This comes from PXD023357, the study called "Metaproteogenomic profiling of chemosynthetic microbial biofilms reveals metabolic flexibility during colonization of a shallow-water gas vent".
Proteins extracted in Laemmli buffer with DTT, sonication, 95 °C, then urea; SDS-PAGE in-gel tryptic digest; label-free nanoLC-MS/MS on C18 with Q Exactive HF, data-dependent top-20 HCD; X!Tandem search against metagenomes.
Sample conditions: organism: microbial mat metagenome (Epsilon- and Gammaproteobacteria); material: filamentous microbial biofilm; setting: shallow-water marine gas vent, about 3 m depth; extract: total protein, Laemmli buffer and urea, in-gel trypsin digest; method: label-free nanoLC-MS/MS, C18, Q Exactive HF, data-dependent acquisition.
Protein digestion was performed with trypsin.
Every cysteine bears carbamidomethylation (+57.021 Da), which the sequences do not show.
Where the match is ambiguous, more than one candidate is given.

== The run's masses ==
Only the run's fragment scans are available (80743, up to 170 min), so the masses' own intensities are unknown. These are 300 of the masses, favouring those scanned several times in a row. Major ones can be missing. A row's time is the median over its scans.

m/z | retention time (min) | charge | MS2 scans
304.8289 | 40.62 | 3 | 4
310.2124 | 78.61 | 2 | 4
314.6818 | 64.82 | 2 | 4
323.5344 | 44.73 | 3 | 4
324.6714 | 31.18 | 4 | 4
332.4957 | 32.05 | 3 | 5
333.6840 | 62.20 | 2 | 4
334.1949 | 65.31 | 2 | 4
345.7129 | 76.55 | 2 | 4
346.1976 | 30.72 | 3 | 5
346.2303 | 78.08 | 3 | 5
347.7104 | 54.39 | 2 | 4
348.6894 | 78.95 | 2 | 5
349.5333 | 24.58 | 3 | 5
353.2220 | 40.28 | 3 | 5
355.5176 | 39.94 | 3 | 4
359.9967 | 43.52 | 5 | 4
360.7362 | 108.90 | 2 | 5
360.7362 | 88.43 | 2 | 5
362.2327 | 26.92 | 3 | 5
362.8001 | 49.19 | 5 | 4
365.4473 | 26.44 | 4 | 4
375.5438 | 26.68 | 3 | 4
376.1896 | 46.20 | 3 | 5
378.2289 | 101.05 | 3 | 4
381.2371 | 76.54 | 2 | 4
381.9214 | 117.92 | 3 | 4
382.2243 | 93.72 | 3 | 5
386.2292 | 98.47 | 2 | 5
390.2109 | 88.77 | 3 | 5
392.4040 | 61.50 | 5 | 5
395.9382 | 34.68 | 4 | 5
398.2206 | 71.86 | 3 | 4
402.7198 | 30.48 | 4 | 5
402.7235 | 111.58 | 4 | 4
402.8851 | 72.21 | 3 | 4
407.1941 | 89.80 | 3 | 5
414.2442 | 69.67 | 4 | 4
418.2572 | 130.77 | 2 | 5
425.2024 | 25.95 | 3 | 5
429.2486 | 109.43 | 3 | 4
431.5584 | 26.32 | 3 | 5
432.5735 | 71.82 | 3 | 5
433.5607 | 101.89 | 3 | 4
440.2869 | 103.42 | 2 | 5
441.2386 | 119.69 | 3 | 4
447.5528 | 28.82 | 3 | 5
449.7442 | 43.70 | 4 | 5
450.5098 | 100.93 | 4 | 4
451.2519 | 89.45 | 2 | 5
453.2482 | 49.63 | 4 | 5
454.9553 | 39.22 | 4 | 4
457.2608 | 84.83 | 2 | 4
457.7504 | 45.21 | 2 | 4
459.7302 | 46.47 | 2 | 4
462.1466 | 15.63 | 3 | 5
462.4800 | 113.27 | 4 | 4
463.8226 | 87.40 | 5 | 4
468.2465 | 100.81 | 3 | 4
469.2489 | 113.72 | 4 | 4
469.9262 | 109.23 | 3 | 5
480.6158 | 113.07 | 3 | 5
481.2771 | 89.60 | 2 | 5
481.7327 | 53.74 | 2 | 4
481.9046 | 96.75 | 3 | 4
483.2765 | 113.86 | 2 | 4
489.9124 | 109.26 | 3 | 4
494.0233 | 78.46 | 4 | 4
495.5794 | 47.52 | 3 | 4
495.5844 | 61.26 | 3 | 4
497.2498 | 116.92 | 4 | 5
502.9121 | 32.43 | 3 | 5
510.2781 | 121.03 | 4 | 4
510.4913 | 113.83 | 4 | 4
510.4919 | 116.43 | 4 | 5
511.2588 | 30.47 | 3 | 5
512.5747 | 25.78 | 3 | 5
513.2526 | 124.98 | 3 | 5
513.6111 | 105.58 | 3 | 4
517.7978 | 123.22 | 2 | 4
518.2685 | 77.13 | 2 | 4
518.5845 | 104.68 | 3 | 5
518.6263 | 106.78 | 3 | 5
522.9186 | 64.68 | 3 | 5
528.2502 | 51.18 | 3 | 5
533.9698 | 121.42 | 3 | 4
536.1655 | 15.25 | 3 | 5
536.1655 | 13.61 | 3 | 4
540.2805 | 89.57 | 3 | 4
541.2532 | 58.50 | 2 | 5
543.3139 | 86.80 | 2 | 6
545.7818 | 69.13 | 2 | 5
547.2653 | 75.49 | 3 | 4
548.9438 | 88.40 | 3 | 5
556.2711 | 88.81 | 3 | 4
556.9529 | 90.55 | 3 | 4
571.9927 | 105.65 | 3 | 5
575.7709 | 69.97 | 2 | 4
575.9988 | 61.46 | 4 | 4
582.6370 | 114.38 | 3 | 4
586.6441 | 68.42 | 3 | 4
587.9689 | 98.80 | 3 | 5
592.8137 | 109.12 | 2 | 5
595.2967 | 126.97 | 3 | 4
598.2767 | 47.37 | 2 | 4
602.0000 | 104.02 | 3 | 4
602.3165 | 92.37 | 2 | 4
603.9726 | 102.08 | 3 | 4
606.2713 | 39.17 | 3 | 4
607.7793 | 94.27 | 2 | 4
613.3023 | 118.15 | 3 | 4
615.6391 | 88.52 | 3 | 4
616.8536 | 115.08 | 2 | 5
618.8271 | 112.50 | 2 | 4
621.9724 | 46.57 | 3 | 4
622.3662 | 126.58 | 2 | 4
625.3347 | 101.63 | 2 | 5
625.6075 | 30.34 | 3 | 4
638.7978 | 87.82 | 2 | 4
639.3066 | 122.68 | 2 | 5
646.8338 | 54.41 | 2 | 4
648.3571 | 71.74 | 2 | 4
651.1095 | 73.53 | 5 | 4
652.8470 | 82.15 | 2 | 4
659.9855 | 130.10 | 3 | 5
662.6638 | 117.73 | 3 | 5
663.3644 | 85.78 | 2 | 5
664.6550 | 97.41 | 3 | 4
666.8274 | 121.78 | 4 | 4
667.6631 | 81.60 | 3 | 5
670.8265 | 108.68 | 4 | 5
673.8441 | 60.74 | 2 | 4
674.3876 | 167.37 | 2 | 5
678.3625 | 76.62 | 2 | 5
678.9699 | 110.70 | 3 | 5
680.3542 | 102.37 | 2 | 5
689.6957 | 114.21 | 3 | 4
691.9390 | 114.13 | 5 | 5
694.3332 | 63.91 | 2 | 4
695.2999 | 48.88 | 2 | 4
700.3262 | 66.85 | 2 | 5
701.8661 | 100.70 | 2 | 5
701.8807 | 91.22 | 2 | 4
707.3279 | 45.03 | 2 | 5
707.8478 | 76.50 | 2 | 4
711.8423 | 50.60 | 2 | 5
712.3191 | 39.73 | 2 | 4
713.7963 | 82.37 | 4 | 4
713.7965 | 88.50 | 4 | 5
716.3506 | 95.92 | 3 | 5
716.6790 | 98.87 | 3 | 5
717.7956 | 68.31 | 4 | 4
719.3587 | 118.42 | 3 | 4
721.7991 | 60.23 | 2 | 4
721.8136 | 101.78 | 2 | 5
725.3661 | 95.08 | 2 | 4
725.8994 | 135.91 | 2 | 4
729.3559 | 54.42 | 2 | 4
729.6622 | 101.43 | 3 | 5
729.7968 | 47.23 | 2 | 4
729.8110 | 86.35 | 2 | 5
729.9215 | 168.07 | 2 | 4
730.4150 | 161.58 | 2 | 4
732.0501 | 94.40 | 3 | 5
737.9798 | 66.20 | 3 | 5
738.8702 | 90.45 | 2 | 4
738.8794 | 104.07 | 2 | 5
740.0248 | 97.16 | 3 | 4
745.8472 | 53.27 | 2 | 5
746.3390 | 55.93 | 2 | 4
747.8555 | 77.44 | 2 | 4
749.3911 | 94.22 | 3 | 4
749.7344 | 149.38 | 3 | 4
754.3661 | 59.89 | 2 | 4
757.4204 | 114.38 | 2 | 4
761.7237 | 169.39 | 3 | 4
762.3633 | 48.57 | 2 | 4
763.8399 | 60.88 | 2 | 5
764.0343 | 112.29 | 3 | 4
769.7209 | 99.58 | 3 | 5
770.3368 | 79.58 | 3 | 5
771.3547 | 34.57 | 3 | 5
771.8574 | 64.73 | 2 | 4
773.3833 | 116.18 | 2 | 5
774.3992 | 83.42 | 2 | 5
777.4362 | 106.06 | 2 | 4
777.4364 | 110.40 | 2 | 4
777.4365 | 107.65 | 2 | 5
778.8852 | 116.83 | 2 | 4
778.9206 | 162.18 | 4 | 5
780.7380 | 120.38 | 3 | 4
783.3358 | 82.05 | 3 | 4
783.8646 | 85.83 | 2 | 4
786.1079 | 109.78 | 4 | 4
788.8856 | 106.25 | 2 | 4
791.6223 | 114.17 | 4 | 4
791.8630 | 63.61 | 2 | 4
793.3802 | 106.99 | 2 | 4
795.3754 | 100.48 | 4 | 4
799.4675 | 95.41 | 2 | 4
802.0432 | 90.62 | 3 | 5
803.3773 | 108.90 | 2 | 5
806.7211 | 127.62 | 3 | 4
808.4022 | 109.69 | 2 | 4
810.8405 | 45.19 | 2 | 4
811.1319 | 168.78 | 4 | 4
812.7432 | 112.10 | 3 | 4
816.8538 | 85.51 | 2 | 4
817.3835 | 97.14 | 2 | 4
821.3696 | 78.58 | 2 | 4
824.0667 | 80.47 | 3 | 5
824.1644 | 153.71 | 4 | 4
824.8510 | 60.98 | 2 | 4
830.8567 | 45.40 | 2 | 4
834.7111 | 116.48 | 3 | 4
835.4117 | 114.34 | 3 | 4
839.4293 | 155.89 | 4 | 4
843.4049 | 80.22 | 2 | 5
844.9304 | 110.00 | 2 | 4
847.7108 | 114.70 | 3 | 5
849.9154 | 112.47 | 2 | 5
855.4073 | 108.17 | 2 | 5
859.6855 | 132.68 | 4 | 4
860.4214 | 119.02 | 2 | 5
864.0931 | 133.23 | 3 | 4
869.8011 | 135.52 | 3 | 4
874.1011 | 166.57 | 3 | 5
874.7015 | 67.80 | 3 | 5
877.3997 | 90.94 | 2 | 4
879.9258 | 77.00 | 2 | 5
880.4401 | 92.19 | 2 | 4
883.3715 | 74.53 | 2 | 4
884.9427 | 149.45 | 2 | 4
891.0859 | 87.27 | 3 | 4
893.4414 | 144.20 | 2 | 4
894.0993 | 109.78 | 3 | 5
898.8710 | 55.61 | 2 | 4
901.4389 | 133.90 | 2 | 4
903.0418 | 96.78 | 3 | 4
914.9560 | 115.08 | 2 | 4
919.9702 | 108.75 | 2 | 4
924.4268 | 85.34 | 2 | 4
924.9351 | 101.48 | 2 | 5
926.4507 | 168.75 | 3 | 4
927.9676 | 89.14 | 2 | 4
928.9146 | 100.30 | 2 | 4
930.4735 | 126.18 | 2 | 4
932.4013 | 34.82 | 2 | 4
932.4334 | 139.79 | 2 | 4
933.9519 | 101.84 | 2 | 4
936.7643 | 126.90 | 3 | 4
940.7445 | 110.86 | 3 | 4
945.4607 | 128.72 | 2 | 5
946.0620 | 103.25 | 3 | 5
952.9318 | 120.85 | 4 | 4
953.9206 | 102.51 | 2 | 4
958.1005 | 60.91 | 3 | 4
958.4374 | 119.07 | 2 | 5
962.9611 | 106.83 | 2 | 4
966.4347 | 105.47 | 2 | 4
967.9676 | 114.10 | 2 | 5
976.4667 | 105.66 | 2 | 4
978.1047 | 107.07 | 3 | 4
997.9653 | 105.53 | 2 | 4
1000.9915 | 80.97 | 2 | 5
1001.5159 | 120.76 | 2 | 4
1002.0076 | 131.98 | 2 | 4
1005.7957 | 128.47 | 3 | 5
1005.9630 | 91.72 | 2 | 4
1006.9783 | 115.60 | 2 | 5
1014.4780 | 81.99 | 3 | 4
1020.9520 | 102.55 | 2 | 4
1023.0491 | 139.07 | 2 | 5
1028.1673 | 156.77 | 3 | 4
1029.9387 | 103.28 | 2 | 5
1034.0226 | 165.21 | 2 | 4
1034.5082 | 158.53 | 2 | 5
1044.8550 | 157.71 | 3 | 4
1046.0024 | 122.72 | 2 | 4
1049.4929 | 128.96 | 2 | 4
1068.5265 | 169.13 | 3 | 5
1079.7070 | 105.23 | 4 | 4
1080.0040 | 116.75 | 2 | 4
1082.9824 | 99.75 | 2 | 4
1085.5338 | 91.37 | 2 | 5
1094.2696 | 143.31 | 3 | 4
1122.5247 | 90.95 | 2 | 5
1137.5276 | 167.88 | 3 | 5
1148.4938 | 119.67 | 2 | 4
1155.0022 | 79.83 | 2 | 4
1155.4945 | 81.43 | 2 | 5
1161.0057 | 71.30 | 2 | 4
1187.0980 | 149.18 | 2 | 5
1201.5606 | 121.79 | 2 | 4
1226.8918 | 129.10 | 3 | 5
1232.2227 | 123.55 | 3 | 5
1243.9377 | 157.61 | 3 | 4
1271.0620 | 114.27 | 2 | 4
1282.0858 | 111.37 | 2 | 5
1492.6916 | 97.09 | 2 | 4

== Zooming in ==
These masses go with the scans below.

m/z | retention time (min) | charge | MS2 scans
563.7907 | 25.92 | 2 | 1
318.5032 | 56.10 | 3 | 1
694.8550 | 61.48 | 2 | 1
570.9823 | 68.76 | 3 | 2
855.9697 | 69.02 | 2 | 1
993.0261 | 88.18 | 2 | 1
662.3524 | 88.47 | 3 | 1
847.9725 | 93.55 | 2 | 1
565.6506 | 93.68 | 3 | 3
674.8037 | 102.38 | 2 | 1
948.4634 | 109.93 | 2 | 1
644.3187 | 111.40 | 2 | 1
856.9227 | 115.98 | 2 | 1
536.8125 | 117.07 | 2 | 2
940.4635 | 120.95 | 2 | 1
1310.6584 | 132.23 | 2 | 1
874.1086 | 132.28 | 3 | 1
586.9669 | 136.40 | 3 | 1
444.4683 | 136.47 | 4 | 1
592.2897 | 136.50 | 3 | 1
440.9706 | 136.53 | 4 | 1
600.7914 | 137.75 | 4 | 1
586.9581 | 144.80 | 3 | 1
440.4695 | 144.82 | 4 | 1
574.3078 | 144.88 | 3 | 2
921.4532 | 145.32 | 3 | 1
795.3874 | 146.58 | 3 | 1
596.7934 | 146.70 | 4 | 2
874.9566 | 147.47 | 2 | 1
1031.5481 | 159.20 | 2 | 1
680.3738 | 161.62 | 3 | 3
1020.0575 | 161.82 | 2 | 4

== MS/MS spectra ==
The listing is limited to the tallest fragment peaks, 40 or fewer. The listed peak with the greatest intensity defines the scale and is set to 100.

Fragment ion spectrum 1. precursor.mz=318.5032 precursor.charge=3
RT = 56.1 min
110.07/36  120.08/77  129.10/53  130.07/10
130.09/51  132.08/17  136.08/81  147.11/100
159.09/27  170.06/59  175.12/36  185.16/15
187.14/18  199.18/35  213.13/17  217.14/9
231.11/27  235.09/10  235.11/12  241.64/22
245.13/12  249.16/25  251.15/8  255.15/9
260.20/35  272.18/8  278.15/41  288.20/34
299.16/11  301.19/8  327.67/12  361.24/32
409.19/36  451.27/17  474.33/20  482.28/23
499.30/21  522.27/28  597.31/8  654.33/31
Possible peptides:
1) WIGDGHIR: firm
Fragment ions:
mz,ion
110.07,immonium H
159.09,immonium W
175.12,y1
213.13,y3 2+
241.64,y4 2+
272.18,a2
288.20,y2
299.16,y5 2+
327.67,y6 2+
482.28,y4
597.31,y5
654.33,y6

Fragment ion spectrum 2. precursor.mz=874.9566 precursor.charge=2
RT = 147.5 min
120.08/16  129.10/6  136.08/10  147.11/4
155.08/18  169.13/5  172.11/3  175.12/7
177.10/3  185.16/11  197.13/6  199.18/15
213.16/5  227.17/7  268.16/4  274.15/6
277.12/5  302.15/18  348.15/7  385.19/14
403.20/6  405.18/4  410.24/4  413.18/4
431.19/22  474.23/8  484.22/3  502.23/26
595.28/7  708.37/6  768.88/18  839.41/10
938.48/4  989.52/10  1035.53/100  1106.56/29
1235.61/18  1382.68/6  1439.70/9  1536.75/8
Possible peptides:
1) LVPGFEAPVMLAYS[Formyl]AR: fair
Fragment ions:
mz,ion
120.08,immonium F
136.08,immonium Y
155.08,internal PG
169.13,internal VP-CO
175.12,y1
185.16,a2
197.13,internal VP
213.16,b2
268.16,internal APV
277.12,internal FE
302.15,internal PGF
348.15,internal FEA
405.18,internal GFEA
431.19,internal PGFE
502.23,internal PGFEA
595.28,y5
708.37,y6
768.88,y14 2+
839.41,y7
938.48,y8
1035.53,y9
1106.56,y10
1235.61,y11
1382.68,y12
1439.70,y13
1536.75,y14

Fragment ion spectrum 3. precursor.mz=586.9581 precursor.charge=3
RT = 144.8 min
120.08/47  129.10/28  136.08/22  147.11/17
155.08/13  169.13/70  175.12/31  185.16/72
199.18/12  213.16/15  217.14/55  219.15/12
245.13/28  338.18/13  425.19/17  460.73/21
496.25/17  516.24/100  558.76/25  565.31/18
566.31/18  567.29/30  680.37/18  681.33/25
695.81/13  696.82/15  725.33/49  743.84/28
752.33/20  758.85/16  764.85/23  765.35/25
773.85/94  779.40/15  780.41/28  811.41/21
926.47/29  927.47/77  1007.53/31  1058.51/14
Possible peptides:
1) LVPGFEAPVMLAYSAR + a calcium ion in place of two protons (+37.947 Da) (site open): good
Fragment ions:
mz,ion
120.08,immonium F
136.08,immonium Y
155.08,internal PG
175.12,y1
185.16,a2
213.16,b2
217.14,internal ML-CO
245.13,internal ML
496.25,y4
516.24,y14 3+
567.29,y5
680.37,y6
696.82,y12 2+
725.33,y13 2+
752.33,b7
764.85,y14-H2O 2+
765.35,y14-NH3 2+
773.85,y14 2+
811.41,y7
1007.53,y9

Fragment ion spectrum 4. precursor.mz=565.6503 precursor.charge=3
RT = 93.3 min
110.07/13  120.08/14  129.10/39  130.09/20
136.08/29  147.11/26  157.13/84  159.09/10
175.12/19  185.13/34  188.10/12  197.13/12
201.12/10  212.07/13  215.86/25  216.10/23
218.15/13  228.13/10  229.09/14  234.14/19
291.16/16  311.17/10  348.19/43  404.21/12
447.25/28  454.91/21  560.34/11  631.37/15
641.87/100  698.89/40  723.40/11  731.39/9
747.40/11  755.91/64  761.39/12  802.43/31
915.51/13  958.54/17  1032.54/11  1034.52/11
Possible peptides:
1) ALNNPARPMVAIVGGSK: firm
Fragment ions:
mz,ion
129.10,y1-H2O
130.09,y1-NH3
147.11,y1
157.13,a2
185.13,b2
228.13,internal LN
229.09,internal NN
234.14,y2
291.16,y3
348.19,y4
447.25,y5
560.34,y6
631.37,y7
641.87,y13 2+
698.89,y14 2+
747.40,y15-NH3 2+
755.91,y15 2+
958.54,y10

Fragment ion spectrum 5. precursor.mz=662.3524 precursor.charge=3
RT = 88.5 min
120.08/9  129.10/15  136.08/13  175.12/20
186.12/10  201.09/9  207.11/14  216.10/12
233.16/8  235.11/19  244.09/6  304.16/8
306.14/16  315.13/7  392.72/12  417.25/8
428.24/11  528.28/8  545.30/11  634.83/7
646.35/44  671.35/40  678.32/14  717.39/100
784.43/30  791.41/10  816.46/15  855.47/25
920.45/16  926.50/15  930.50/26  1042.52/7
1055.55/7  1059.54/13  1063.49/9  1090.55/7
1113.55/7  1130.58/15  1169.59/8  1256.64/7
Possible peptides:
1) KAQASGQLAAENVATQLER: firm
Fragment ions:
mz,ion
175.12,y1
201.09,internal AE
216.10,internal ASG
244.09,internal EN
304.16,y2
315.13,internal AEN
392.72,b8 2+
417.25,y3
428.24,b9 2+
528.28,b11 2+
545.30,y4
634.83,b13 2+
646.35,y5
671.35,b7
717.39,y6
784.43,b8
816.46,y7
855.47,b9
926.50,b10
930.50,y8
1042.52,y9-NH3
1055.55,b11
1059.54,y9
1113.55,y10-NH3
1130.58,y10
1169.59,b12
Another precursor seems to contribute: YAAVELGEM[Oxidation]GIR [z=2] - b2 235.11, b3 306.14, y6 678.32, y7 791.41, y8 920.45, y10 1090.55

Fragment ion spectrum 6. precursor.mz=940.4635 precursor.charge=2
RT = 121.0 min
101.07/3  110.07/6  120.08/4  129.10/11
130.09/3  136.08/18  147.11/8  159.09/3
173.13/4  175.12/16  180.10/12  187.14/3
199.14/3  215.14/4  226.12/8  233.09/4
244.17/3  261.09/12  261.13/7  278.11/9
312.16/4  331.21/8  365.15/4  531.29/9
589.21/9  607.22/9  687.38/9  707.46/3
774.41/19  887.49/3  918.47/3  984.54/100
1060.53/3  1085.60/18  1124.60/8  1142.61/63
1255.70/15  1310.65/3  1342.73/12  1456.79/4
Possible peptides:
1) EMYNSLGTPISGVAEGVR: firm
Fragment ions:
mz,ion
136.08,immonium Y
175.12,y1
233.09,a2
261.09,b2
278.11,internal YN
331.21,y3
365.15,internal YNS
531.29,y5
607.22,b5-H2O
687.38,y7
774.41,y8
887.49,y9
984.54,y10
1085.60,y11
1124.60,y12-H2O
1142.61,y12
1255.70,y13
1342.73,y14
1456.79,y15

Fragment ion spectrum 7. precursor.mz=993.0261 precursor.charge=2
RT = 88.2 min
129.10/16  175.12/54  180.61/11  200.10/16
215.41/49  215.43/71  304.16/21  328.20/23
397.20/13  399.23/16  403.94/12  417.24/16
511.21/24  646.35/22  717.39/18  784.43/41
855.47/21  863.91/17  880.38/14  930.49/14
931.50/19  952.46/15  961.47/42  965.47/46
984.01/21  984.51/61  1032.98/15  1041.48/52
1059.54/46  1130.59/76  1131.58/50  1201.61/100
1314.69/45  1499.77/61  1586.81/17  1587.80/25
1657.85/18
Same neutral mass as scan 5, in a different charge state and at about the same time. Shared peaks include that scan's y1, y2, y3, y5, y6, y8, y9 and y10.
Possible peptides:
1) KAQASGQLAAENVATQLER: firm
Fragment ions:
mz,ion
175.12,y1
200.10,internal AQ
304.16,y2
328.20,b3
399.23,b4
417.24,y3
646.35,y5
717.39,y6
784.43,b8
855.47,b9
930.49,y8
984.01,prec-H2O 2+
984.51,prec-NH3 2+
1059.54,y9
1130.59,y10
1201.61,y11
1314.69,y12
1499.77,y14
1586.81,y15
1587.80,y15 13C
1657.85,y16

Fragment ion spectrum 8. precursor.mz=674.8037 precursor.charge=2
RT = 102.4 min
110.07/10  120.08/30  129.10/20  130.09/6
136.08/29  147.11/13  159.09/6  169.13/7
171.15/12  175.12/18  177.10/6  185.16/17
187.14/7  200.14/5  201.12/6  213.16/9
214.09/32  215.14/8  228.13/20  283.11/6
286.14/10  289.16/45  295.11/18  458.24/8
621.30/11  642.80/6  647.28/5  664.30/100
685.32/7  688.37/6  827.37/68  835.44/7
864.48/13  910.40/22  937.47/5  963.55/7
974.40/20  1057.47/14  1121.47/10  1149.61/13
Possible peptides:
1) GGIFM[Oxidation]YPYDNR: firm
Fragment ions:
mz,ion
120.08,immonium F
136.08,immonium Y
175.12,y1
200.14,a3
228.13,b3
289.16,y2
295.11,internal FM[Oxidation]
458.24,b5-CH4SO
621.30,b6-CH4SO
642.80,prec-CH4SO 2+
647.28,y5-NH3
664.30,y5
827.37,y6
910.40,y7-CH4SO
974.40,y7
1057.47,y8-CH4SO
1121.47,y8

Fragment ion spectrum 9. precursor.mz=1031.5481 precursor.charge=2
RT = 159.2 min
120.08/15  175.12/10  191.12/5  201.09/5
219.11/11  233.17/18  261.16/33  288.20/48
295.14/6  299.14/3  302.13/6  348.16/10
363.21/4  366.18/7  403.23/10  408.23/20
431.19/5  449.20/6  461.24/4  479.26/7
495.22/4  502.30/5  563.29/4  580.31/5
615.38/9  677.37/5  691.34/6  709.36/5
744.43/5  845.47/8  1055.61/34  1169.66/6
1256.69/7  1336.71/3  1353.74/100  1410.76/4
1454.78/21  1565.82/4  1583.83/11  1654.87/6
Possible peptides:
1) LFFAETPSNPLTELVDIR: firm
Fragment ions:
mz,ion
120.08,immonium F
175.12,y1
191.12,internal FA-CO
201.09,internal AE
219.11,internal FA
233.17,a2
261.16,b2
288.20,y2
295.14,internal FF
299.14,internal PSN
302.13,internal AET
348.16,internal FAE
366.18,internal FFA
403.23,y3
408.23,b3
449.20,internal FAET
479.26,b4
495.22,internal FFAE
502.30,y4
615.38,y5
677.37,y12 2+
691.34,b6-H2O
709.36,b6
744.43,y6
845.47,y7
1055.61,y9
1169.66,y10
1256.69,y11
1336.71,y12-NH3
1353.74,y12
1454.78,y13
1565.82,y14-H2O
1583.83,y14
1654.87,y15

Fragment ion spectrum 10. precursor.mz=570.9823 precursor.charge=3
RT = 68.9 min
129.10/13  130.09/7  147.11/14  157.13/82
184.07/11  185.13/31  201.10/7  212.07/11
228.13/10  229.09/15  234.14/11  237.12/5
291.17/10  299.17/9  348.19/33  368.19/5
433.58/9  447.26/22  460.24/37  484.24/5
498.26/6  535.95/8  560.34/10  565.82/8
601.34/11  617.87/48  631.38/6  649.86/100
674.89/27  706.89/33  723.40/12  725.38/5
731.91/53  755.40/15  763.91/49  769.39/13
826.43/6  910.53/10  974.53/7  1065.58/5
Against scan 4, this peptide measures about 16.00 Da heavier. Recurring here: that scan's b2, y1, y2, y3, y4, y5, y6 and y7. Shifted by that mass, divided by the ion's charge: that scan's y10 to 974.53, y13 2+ to 649.86, y14 2+ to 706.89, y15 2+ to 763.91.
Possible peptides:
1) ALNNPARPM[Oxidation]VAIVGGSK: firm
Fragment ions:
mz,ion
129.10,y1-H2O
130.09,y1-NH3
147.11,y1
157.13,a2
185.13,b2
201.10,internal NN-CO
228.13,internal LN
229.09,internal NN
234.14,y2
291.17,y3
299.17,b3
348.19,y4
447.26,y5
560.34,y6
565.82,y11 2+
601.34,y12 2+
617.87,y13-CH4SO 2+
631.38,y7
649.86,y13 2+
674.89,y14-CH4SO 2+
706.89,y14 2+
731.91,y15-CH4SO 2+
755.40,y15-NH3 2+
763.91,y15 2+
910.53,y10-CH4SO
974.53,y10

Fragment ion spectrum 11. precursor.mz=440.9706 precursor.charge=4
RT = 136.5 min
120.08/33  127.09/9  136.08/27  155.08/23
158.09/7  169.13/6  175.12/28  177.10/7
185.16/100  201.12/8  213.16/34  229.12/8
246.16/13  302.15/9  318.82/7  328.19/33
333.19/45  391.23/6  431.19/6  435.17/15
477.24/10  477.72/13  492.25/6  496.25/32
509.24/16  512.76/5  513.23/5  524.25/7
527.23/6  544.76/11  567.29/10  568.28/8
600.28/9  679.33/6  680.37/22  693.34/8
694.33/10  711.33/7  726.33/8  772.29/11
Against scan 3, the neutral mass is about 2.00 Da heavier. Recurring here: scan 3's b2, y1, y4, y5 and y6. Shifted by that mass, divided by the ion's charge: that scan's y13 2+ to 726.33.
Possible peptides:
1) LVPGFEAPVM[Oxidation]LAYSAR plus an aluminium ion in place of three protons (+23.958 Da), site not determined: tentative
2) LVP[Oxidation]GFEAPVMLAYSAR plus an aluminium ion in place of three protons (+23.958 Da), site not determined: speculative
Positional isomers that this scan does not fully resolve.
Fragment ions (first sequence):
mz,ion
120.08,immonium F
127.09,internal PG-CO
136.08,immonium Y
155.08,internal PG
158.09,y1-NH3
175.12,y1
185.16,a2
213.16,b2
246.16,y2
302.15,internal PGF
333.19,y3
496.25,y4
567.29,y5
680.37,y6
694.33,y13-CH4SO 2+
726.33,y13 2+

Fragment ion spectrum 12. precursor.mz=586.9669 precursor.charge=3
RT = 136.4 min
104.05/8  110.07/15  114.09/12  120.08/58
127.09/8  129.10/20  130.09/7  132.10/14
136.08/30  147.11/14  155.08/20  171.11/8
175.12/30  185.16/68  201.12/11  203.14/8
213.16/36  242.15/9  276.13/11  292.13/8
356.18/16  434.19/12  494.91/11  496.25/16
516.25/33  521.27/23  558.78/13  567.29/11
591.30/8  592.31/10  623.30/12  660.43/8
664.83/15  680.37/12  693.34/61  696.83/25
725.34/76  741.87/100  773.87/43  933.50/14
Same precursor as scan 3, but 8 min earlier. A modification may sit on another residue here, which would move the fragments between the two sites. The peaks in common include that scan's y1, y4, y5, y6, y12 2+, y13 2+, y14 2+ and y14 3+.
Possible peptides:
1) LVPGFEAPVM[Oxidation]LAYSAR plus a sodium ion in place of a proton (+21.982 Da), site not determined: good
Fragment ions:
mz,ion
104.05,immonium M
120.08,immonium F
127.09,internal PG-CO
136.08,immonium Y
155.08,internal PG
175.12,y1
185.16,a2
213.16,b2
496.25,y4
516.25,y14 3+
567.29,y5
591.30,y11-CH4SO 2+
623.30,y11 2+
664.83,y12-CH4SO 2+
680.37,y6
693.34,y13-CH4SO 2+
696.83,y12 2+
725.34,y13 2+
741.87,y14-CH4SO 2+
773.87,y14 2+

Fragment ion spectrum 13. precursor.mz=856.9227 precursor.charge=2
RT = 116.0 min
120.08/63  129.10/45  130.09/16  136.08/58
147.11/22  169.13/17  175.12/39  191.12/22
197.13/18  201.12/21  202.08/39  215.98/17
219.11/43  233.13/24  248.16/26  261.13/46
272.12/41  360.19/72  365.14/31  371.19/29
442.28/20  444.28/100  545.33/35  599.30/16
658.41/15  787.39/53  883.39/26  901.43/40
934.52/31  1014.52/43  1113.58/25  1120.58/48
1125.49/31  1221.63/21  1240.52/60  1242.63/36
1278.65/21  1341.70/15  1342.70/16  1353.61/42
Possible peptides:
1) FATDGTGEFEITPVTK: firm
Fragment ions:
mz,ion
120.08,immonium F
129.10,y1-H2O
130.09,y1-NH3
147.11,y1
191.12,a2
219.11,b2
248.16,y2
444.28,y4
545.33,y5
658.41,y6
934.52,y8
1120.58,y10
1221.63,y11
1278.65,y12

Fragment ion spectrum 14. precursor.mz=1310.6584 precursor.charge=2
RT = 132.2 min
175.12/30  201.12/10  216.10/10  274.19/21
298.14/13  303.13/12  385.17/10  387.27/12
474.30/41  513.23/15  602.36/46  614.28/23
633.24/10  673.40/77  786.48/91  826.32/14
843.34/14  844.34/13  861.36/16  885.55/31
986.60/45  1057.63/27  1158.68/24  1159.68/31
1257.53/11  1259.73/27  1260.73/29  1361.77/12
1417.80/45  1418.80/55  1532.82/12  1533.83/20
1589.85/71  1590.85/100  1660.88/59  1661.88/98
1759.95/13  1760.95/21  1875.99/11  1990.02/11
Possible peptides:
1) EVSSQTNDVAGDGTTTATVLAQSIVR: firm
Fragment ions:
mz,ion
175.12,y1
201.12,a2
216.10,internal SQ
274.19,y2
298.14,b3-H2O
303.13,internal SSQ
385.17,b4-H2O
387.27,y3
474.30,y4
513.23,b5-H2O
602.36,y5
614.28,b6-H2O
673.40,y6
786.48,y7
843.34,b8-H2O
844.34,b8-NH3
861.36,b8
885.55,y8
986.60,y9
1057.63,y10
1158.68,y11
1159.68,y11 13C
1259.73,y12
1260.73,y12 13C
1417.80,y14
1418.80,y14 13C
1532.82,y15
1533.83,y15 13C
1589.85,y16
1590.85,y16 13C
1660.88,y17
1661.88,y17 13C
1759.95,y18
1760.95,y18 13C

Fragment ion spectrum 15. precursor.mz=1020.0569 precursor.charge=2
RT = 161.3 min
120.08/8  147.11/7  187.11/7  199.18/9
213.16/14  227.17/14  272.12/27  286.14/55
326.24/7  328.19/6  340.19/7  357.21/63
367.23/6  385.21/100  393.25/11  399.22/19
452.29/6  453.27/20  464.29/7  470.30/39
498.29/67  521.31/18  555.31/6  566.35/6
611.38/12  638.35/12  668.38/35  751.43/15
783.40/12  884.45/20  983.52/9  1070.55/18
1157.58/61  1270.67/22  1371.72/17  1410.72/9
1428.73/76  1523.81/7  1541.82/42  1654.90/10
Possible peptides: not identified

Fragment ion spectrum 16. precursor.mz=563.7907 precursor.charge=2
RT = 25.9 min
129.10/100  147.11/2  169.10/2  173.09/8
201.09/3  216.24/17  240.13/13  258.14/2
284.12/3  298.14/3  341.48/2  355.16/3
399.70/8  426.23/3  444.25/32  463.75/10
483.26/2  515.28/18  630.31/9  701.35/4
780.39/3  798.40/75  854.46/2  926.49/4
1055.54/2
Possible peptides: not identified

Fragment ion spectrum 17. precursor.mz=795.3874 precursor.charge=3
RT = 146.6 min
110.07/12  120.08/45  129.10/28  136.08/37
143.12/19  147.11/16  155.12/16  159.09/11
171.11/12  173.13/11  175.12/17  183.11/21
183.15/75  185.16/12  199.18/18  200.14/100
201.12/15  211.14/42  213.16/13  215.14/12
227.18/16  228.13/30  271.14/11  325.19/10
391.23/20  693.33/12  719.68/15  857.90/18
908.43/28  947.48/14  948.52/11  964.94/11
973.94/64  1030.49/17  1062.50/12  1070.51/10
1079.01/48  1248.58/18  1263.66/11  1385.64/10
Possible peptides:
1) NLPIMTSIEHWDHAFNSPFK: tentative
2) NLPIMTSLEHWDHAFNSPFK: tentative
These differ only by I and L, which have the same mass.
Fragment ions (first sequence):
mz,ion
110.07,immonium H
120.08,immonium F
129.10,y1-H2O
147.11,y1
159.09,immonium W
173.13,internal SI-CO
183.11,internal SI-H2O
183.15,internal LP-CO
200.14,a2
201.12,internal SI
211.14,internal LP
228.13,b2
325.19,b3
391.23,y3
693.33,y11 2+
719.68,y18 3+
857.90,y14 2+
908.43,y15 2+
947.48,y8
964.94,y16-H2O 2+
973.94,y16 2+
1030.49,y17 2+
1062.50,y9
1070.51,y18-NH3 2+
1079.01,y18 2+
1248.58,y10
1385.64,y11

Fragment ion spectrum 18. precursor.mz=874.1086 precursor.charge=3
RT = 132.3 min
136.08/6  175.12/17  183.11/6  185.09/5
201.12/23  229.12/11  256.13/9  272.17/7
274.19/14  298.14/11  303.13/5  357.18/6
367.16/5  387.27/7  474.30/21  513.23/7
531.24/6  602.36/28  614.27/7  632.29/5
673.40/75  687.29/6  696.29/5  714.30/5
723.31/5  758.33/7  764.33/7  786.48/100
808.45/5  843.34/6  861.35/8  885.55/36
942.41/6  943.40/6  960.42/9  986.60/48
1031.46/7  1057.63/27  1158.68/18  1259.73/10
Same neutral mass as scan 14, in a different charge state and at about the same time. The peaks in common include scan 14's y5, y6, y7, y8, y9, y10, y11 and y12.
Possible peptides:
1) EVSSQTNDVAGDGTTTATVLAQSIVR: firm
Fragment ions:
mz,ion
175.12,y1
201.12,a2
229.12,b2
274.19,y2
298.14,b3-H2O
303.13,internal SSQ
387.27,y3
474.30,y4
513.23,b5-H2O
531.24,b5
602.36,y5
614.27,b6-H2O
632.29,b6
673.40,y6
786.48,y7
843.34,b8-H2O
861.35,b8
885.55,y8
942.41,b9-H2O
943.40,b9-NH3
960.42,b9
986.60,y9
1031.46,b10
1057.63,y10
1158.68,y11
1259.73,y12

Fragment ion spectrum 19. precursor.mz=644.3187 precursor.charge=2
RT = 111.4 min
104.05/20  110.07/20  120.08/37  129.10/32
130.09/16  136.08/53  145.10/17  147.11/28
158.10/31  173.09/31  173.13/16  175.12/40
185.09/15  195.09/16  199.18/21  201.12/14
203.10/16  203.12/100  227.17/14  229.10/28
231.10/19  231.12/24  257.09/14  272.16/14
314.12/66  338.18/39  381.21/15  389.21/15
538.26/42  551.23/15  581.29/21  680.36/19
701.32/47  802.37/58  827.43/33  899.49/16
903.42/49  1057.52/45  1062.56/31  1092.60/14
Possible peptides:
1) MVTEFVAEYAK: firm
Fragment ions:
mz,ion
104.05,immonium M
120.08,immonium F
129.10,y1-H2O
130.09,y1-NH3
136.08,immonium Y
147.11,y1
201.12,y2-NH3
203.12,a2
231.12,b2
381.21,y3
581.29,y5
680.36,y6
827.43,y7
1057.52,y9

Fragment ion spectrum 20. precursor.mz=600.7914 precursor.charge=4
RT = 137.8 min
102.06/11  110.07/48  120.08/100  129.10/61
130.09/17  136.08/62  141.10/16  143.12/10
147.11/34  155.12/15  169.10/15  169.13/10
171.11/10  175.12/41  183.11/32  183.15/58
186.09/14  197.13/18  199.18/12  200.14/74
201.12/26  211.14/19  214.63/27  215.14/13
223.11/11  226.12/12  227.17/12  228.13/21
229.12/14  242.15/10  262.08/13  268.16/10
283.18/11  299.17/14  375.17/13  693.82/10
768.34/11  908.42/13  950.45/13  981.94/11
Possible peptides:
1) NLPIM[Oxidation]TSIEHWDHAFNSPFK: speculative
2) NLPIM[Oxidation]TSLEHWDHAFNSPFK: speculative
These differ only by I and L, which have the same mass.
Fragment ions (first sequence):
mz,ion
102.06,immonium E
110.07,immonium H
120.08,immonium F
129.10,y1-H2O
130.09,y1-NH3
147.11,y1
200.14,a2
228.13,b2
908.42,y15 2+
981.94,y16 2+

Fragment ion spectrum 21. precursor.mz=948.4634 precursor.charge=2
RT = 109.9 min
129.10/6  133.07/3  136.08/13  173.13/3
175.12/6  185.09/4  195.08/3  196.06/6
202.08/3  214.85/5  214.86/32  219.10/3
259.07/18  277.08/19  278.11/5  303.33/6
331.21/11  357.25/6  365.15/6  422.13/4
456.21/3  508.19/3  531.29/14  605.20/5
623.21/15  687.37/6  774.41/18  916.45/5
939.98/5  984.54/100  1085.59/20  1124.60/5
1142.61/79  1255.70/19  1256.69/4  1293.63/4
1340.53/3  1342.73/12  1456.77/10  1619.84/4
Against scan 6, the neutral mass is about 16.00 Da heavier. Shared peaks include that scan's y7, y8, y10, y11, y12, y13, y14 and y15. Shifted by that mass: scan 6's b2 to 277.08.
Possible peptides:
1) EM[Oxidation]YNSLGTPISGVAEGVR: firm
Fragment ions:
mz,ion
136.08,immonium Y
175.12,y1
202.08,internal NS
259.07,b2-H2O
277.08,b2
278.11,internal YN
331.21,y3
365.15,internal YNS
422.13,b3-H2O
531.29,y5
623.21,b5-H2O
687.37,y7
774.41,y8
984.54,y10
1085.59,y11
1124.60,y12-H2O
1142.61,y12
1255.70,y13
1342.73,y14
1456.77,y15
1619.84,y16

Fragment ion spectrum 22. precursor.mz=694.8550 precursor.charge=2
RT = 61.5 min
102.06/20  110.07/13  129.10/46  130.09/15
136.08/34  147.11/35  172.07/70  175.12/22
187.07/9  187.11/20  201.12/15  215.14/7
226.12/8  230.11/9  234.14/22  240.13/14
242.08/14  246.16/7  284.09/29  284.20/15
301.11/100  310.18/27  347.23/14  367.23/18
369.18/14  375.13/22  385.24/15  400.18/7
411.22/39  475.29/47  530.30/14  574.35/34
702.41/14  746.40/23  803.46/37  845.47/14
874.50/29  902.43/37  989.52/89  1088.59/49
Possible peptides:
1) NGEVDATQVGALSK: firm
Fragment ions:
mz,ion
102.06,immonium E
129.10,y1-H2O
130.09,y1-NH3
147.11,y1
172.07,b2
187.07,internal GE
201.12,internal LS
230.11,internal TQ
234.14,y2
284.09,b3-NH3
301.11,b3
347.23,y3
400.18,b4
475.29,y5
574.35,y6
702.41,y7
803.46,y8
874.50,y9
989.52,y10
1088.59,y11

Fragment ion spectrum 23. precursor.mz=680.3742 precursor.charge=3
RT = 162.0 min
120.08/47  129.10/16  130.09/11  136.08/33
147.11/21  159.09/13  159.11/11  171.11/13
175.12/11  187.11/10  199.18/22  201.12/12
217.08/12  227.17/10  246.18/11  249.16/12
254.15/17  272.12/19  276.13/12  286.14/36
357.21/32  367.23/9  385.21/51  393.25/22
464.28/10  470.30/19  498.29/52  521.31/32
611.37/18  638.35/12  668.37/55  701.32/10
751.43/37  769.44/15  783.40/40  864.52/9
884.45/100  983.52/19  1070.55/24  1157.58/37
Possible peptides: none found

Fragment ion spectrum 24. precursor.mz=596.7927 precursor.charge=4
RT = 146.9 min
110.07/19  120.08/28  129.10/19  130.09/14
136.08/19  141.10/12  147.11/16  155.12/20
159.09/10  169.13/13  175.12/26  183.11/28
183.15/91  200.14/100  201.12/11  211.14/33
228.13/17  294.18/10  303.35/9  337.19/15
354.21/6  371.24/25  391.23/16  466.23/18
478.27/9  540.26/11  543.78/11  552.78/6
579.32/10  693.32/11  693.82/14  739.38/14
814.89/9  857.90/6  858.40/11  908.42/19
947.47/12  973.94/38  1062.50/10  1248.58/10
Possible peptides:
1) NLPIMTSIEHWDHAFNSPFK: tentative
2) NLPIMTSLEHWDHAFNSPFK: tentative
These differ only by I and L, which have the same mass.
Fragment ions (first sequence):
mz,ion
110.07,immonium H
120.08,immonium F
129.10,y1-H2O
130.09,y1-NH3
147.11,y1
159.09,immonium W
183.11,internal SI-H2O
183.15,internal LP-CO
200.14,a2
201.12,internal SI
211.14,internal LP
228.13,b2
294.18,y2
391.23,y3
478.27,y4
693.32,y11 2+
693.82,y11 2+ 13C
739.38,y6
857.90,y14 2+
858.40,y14 2+ 13C
908.42,y15 2+
947.47,y8
973.94,y16 2+
1062.50,y9
1248.58,y10

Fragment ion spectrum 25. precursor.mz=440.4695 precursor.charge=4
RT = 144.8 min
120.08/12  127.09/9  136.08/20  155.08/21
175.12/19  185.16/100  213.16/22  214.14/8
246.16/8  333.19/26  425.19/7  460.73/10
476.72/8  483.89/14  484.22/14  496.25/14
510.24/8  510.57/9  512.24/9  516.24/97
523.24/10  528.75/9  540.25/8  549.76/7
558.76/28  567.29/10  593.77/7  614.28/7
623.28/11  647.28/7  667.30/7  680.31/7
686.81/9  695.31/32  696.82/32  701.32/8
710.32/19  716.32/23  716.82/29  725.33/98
Same neutral mass and time as scan 3, whose b2, y4, y5, y12 2+, y13 2+ and y14 3+ recur. So this is probably the same peptide, although on its own this scan gives no match.
Possible peptides: unidentified

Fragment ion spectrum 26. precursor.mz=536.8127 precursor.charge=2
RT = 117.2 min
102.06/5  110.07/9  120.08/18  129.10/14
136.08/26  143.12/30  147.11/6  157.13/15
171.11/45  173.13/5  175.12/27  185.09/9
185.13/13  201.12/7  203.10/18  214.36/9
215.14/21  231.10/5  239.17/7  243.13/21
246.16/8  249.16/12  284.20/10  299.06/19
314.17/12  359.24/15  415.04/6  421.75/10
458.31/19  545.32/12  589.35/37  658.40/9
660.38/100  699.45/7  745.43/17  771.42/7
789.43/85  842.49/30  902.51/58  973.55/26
Possible peptides:
1) VALEAMVLAR: firm
Fragment ions:
mz,ion
102.06,immonium E
143.12,a2
157.13,internal AL-CO
171.11,b2
175.12,y1
185.13,internal AL
215.14,internal LE-CO
243.13,internal LE
246.16,y2
284.20,b3
314.17,internal ALE
359.24,y3
458.31,y4
589.35,y5
660.38,y6
771.42,y7-H2O
789.43,y7
902.51,y8
973.55,y9

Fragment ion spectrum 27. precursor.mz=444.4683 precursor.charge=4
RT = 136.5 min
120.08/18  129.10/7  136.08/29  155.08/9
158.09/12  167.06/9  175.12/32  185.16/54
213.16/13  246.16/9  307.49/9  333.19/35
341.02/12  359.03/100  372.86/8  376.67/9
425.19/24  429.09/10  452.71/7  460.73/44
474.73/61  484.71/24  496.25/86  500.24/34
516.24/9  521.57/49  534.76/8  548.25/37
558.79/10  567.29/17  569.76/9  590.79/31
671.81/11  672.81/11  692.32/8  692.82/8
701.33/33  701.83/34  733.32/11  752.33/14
Relative to scan 3, this peptide measures about 15.99 Da heavier. Recurring here: scan 3's b2, b7, y1, y4 and y5. Shifted by that mass, divided by the ion's charge: that scan's y13 2+ to 733.32.
Possible peptides:
1) LVPGFEAPVM[Oxidation]LAYSAR, carrying a calcium ion in place of two protons (+37.947 Da) at an undetermined site: good
Fragment ions:
mz,ion
120.08,immonium F
136.08,immonium Y
158.09,y1-NH3
175.12,y1
185.16,a2
213.16,b2
246.16,y2
333.19,y3
496.25,y4
567.29,y5
701.33,y13-CH4SO 2+
701.83,y13-CH4SO 2+ 13C
733.32,y13 2+
752.33,b7

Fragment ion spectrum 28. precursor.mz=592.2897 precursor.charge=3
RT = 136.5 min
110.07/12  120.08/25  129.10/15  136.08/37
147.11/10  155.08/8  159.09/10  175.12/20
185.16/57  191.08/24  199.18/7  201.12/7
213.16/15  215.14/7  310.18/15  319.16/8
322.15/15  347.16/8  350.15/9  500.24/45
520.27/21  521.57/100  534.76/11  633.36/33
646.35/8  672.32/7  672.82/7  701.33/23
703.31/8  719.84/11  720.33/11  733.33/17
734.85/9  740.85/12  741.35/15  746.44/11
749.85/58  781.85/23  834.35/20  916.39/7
Possible peptides: not identified

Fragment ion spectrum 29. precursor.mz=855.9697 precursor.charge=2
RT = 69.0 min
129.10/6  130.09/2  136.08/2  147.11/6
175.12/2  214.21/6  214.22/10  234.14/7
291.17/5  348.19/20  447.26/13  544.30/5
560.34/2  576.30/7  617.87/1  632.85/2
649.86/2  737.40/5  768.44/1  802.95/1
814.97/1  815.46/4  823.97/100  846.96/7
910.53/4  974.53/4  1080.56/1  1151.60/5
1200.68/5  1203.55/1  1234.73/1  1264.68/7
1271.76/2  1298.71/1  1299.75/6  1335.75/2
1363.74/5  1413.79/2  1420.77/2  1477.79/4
The same neutral mass as scan 10, in a different charge state and at about the same time. The peaks in common include that scan's y1, y2, y3, y4, y5, y6, y10 and y13 2+.
Possible peptides:
1) ALNNPARPM[Oxidation]VAIVGGSK: firm
Fragment ions:
mz,ion
129.10,y1-H2O
130.09,y1-NH3
147.11,y1
234.14,y2
291.17,y3
348.19,y4
447.26,y5
560.34,y6
576.30,b11 2+
617.87,y13-CH4SO 2+
632.85,b12 2+
649.86,y13 2+
737.40,b7
823.97,prec-CH4SO 2+
846.96,prec-H2O 2+
910.53,y10-CH4SO
974.53,y10
1080.56,b10
1151.60,b11
1200.68,b12-CH4SO
1264.68,b12
1298.71,y13
1299.75,b13-CH4SO
1335.75,a13
1363.74,b13
1413.79,b15-CH4SO
1420.77,b14
1477.79,b15

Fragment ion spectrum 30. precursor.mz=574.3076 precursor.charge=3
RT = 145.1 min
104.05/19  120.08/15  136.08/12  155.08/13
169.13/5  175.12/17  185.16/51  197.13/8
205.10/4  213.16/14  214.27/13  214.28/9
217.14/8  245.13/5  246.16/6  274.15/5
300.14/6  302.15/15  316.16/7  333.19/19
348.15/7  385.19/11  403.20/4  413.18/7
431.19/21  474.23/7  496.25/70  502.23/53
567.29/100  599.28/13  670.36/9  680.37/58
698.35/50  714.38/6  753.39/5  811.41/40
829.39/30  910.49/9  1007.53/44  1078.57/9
Relative to scan 3, this peptide measures about 37.95 Da lighter. Recurring here: scan 3's b2, y1, y4, y5, y6, y7 and y9. Moved by the same mass: that scan's b7 to 714.38.
Possible peptides:
1) LVPGFEAPVMLAYSAR: firm
Fragment ions:
mz,ion
104.05,immonium M
120.08,immonium F
136.08,immonium Y
155.08,internal PG
169.13,internal VP-CO
175.12,y1
185.16,a2
197.13,internal VP
205.10,internal GF
213.16,b2
217.14,internal ML-CO
245.13,internal ML
246.16,y2
302.15,internal PGF
316.16,y3-NH3
333.19,y3
348.15,internal FEA
431.19,internal PGFE
496.25,y4
502.23,internal PGFEA
567.29,y5
599.28,internal PGFEAP
680.37,y6
714.38,b7
811.41,y7
1007.53,y9
1078.57,y10

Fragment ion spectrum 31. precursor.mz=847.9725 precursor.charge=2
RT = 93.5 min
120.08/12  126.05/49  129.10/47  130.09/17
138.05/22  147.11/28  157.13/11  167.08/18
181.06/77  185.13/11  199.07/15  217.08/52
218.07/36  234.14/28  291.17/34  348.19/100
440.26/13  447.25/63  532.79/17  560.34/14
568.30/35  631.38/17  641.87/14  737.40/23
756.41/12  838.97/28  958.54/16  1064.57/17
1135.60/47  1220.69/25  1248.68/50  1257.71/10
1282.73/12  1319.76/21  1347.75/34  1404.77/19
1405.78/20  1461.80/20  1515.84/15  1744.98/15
The same neutral mass as scan 4, at another charge and at about the same time. The peaks in common include that scan's y2, y3, y4, y5, y6, y7, y10 and y13 2+.
Possible peptides:
1) ALNNPARPMVAIVGGSK: firm
Fragment ions:
mz,ion
129.10,y1-H2O
130.09,y1-NH3
147.11,y1
157.13,a2
185.13,b2
234.14,y2
291.17,y3
348.19,y4
447.25,y5
532.79,b10 2+
560.34,y6
568.30,b11 2+
631.38,y7
641.87,y13 2+
737.40,b7
838.97,prec-H2O 2+
958.54,y10
1064.57,b10
1135.60,b11
1220.69,a12
1248.68,b12
1282.73,y13
1319.76,a13
1347.75,b13
1404.77,b14
1405.78,b14 13C
1461.80,b15

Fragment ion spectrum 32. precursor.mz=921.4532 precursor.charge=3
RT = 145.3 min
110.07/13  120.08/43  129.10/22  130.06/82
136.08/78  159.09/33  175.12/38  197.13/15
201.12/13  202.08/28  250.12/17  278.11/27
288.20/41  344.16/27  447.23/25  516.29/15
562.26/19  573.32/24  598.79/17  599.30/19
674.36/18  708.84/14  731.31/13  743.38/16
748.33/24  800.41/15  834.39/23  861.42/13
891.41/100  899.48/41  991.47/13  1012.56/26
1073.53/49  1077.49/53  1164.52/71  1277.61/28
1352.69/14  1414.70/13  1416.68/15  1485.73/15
Possible peptides:
1) MRLENVGVLSAEDALSWGCTGPMLR: firm
Fragment ions:
mz,ion
159.09,immonium W
175.12,y1
201.12,internal LS
288.20,y2
516.29,y4
573.32,y5
674.36,y6
743.38,b6
800.41,b7
834.39,y7
891.41,y8
899.48,b8
1012.56,b9
1077.49,y9
1164.52,y10
1277.61,y11
1414.70,b13
1485.73,b14

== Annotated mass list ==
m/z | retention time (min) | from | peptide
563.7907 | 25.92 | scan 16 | not assigned
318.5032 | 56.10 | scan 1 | WIGDGHIR
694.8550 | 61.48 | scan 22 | NGEVDATQVGALSK
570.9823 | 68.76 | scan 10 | ALNNPARPM[Oxidation]VAIVGGSK
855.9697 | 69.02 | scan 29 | ALNNPARPM[Oxidation]VAIVGGSK
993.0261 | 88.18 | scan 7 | KAQASGQLAAENVATQLER
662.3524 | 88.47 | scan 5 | KAQASGQLAAENVATQLER
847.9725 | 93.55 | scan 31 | ALNNPARPMVAIVGGSK
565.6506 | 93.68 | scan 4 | ALNNPARPMVAIVGGSK
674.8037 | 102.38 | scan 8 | GGIFM[Oxidation]YPYDNR
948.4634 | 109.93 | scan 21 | EM[Oxidation]YNSLGTPISGVAEGVR
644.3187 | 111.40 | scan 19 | MVTEFVAEYAK
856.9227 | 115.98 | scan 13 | FATDGTGEFEITPVTK
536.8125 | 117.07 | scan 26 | VALEAMVLAR
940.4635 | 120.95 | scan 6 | EMYNSLGTPISGVAEGVR
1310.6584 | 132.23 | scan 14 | EVSSQTNDVAGDGTTTATVLAQSIVR
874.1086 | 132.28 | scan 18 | EVSSQTNDVAGDGTTTATVLAQSIVR
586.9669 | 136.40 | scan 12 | LVPGFEAPVM[Oxidation]LAYSAR + a sodium ion in place of a proton (+21.982 Da) (site open)
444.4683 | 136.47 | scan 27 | LVPGFEAPVM[Oxidation]LAYSAR, carrying a calcium ion in place of two protons (+37.947 Da) at an undetermined site
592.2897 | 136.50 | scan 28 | not assigned
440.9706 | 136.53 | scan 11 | LVPGFEAPVM[Oxidation]LAYSAR, carrying an aluminium ion in place of three protons (+23.958 Da) at an undetermined site (site uncertain)
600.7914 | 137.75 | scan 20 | NLPIM[Oxidation]TSIEHWDHAFNSPFK (only a guess)
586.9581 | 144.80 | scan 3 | LVPGFEAPVMLAYSAR with a calcium ion in place of two protons (+37.947 Da); the site is not settled
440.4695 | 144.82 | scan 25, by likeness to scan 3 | LVPGFEAPVMLAYSAR plus a calcium ion in place of two protons (+37.947 Da), site not determined
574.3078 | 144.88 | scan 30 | LVPGFEAPVMLAYSAR
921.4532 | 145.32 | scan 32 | MRLENVGVLSAEDALSWGCTGPMLR
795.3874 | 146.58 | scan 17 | NLPIMTSIEHWDHAFNSPFK (I or L uncertain)
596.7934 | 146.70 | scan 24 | NLPIMTSIEHWDHAFNSPFK (I or L uncertain)
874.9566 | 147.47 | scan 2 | LVPGFEAPVMLAYS[Formyl]AR (uncertain)
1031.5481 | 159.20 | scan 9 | LFFAETPSNPLTELVDIR
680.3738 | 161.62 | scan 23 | not assigned
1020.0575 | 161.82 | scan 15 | not assigned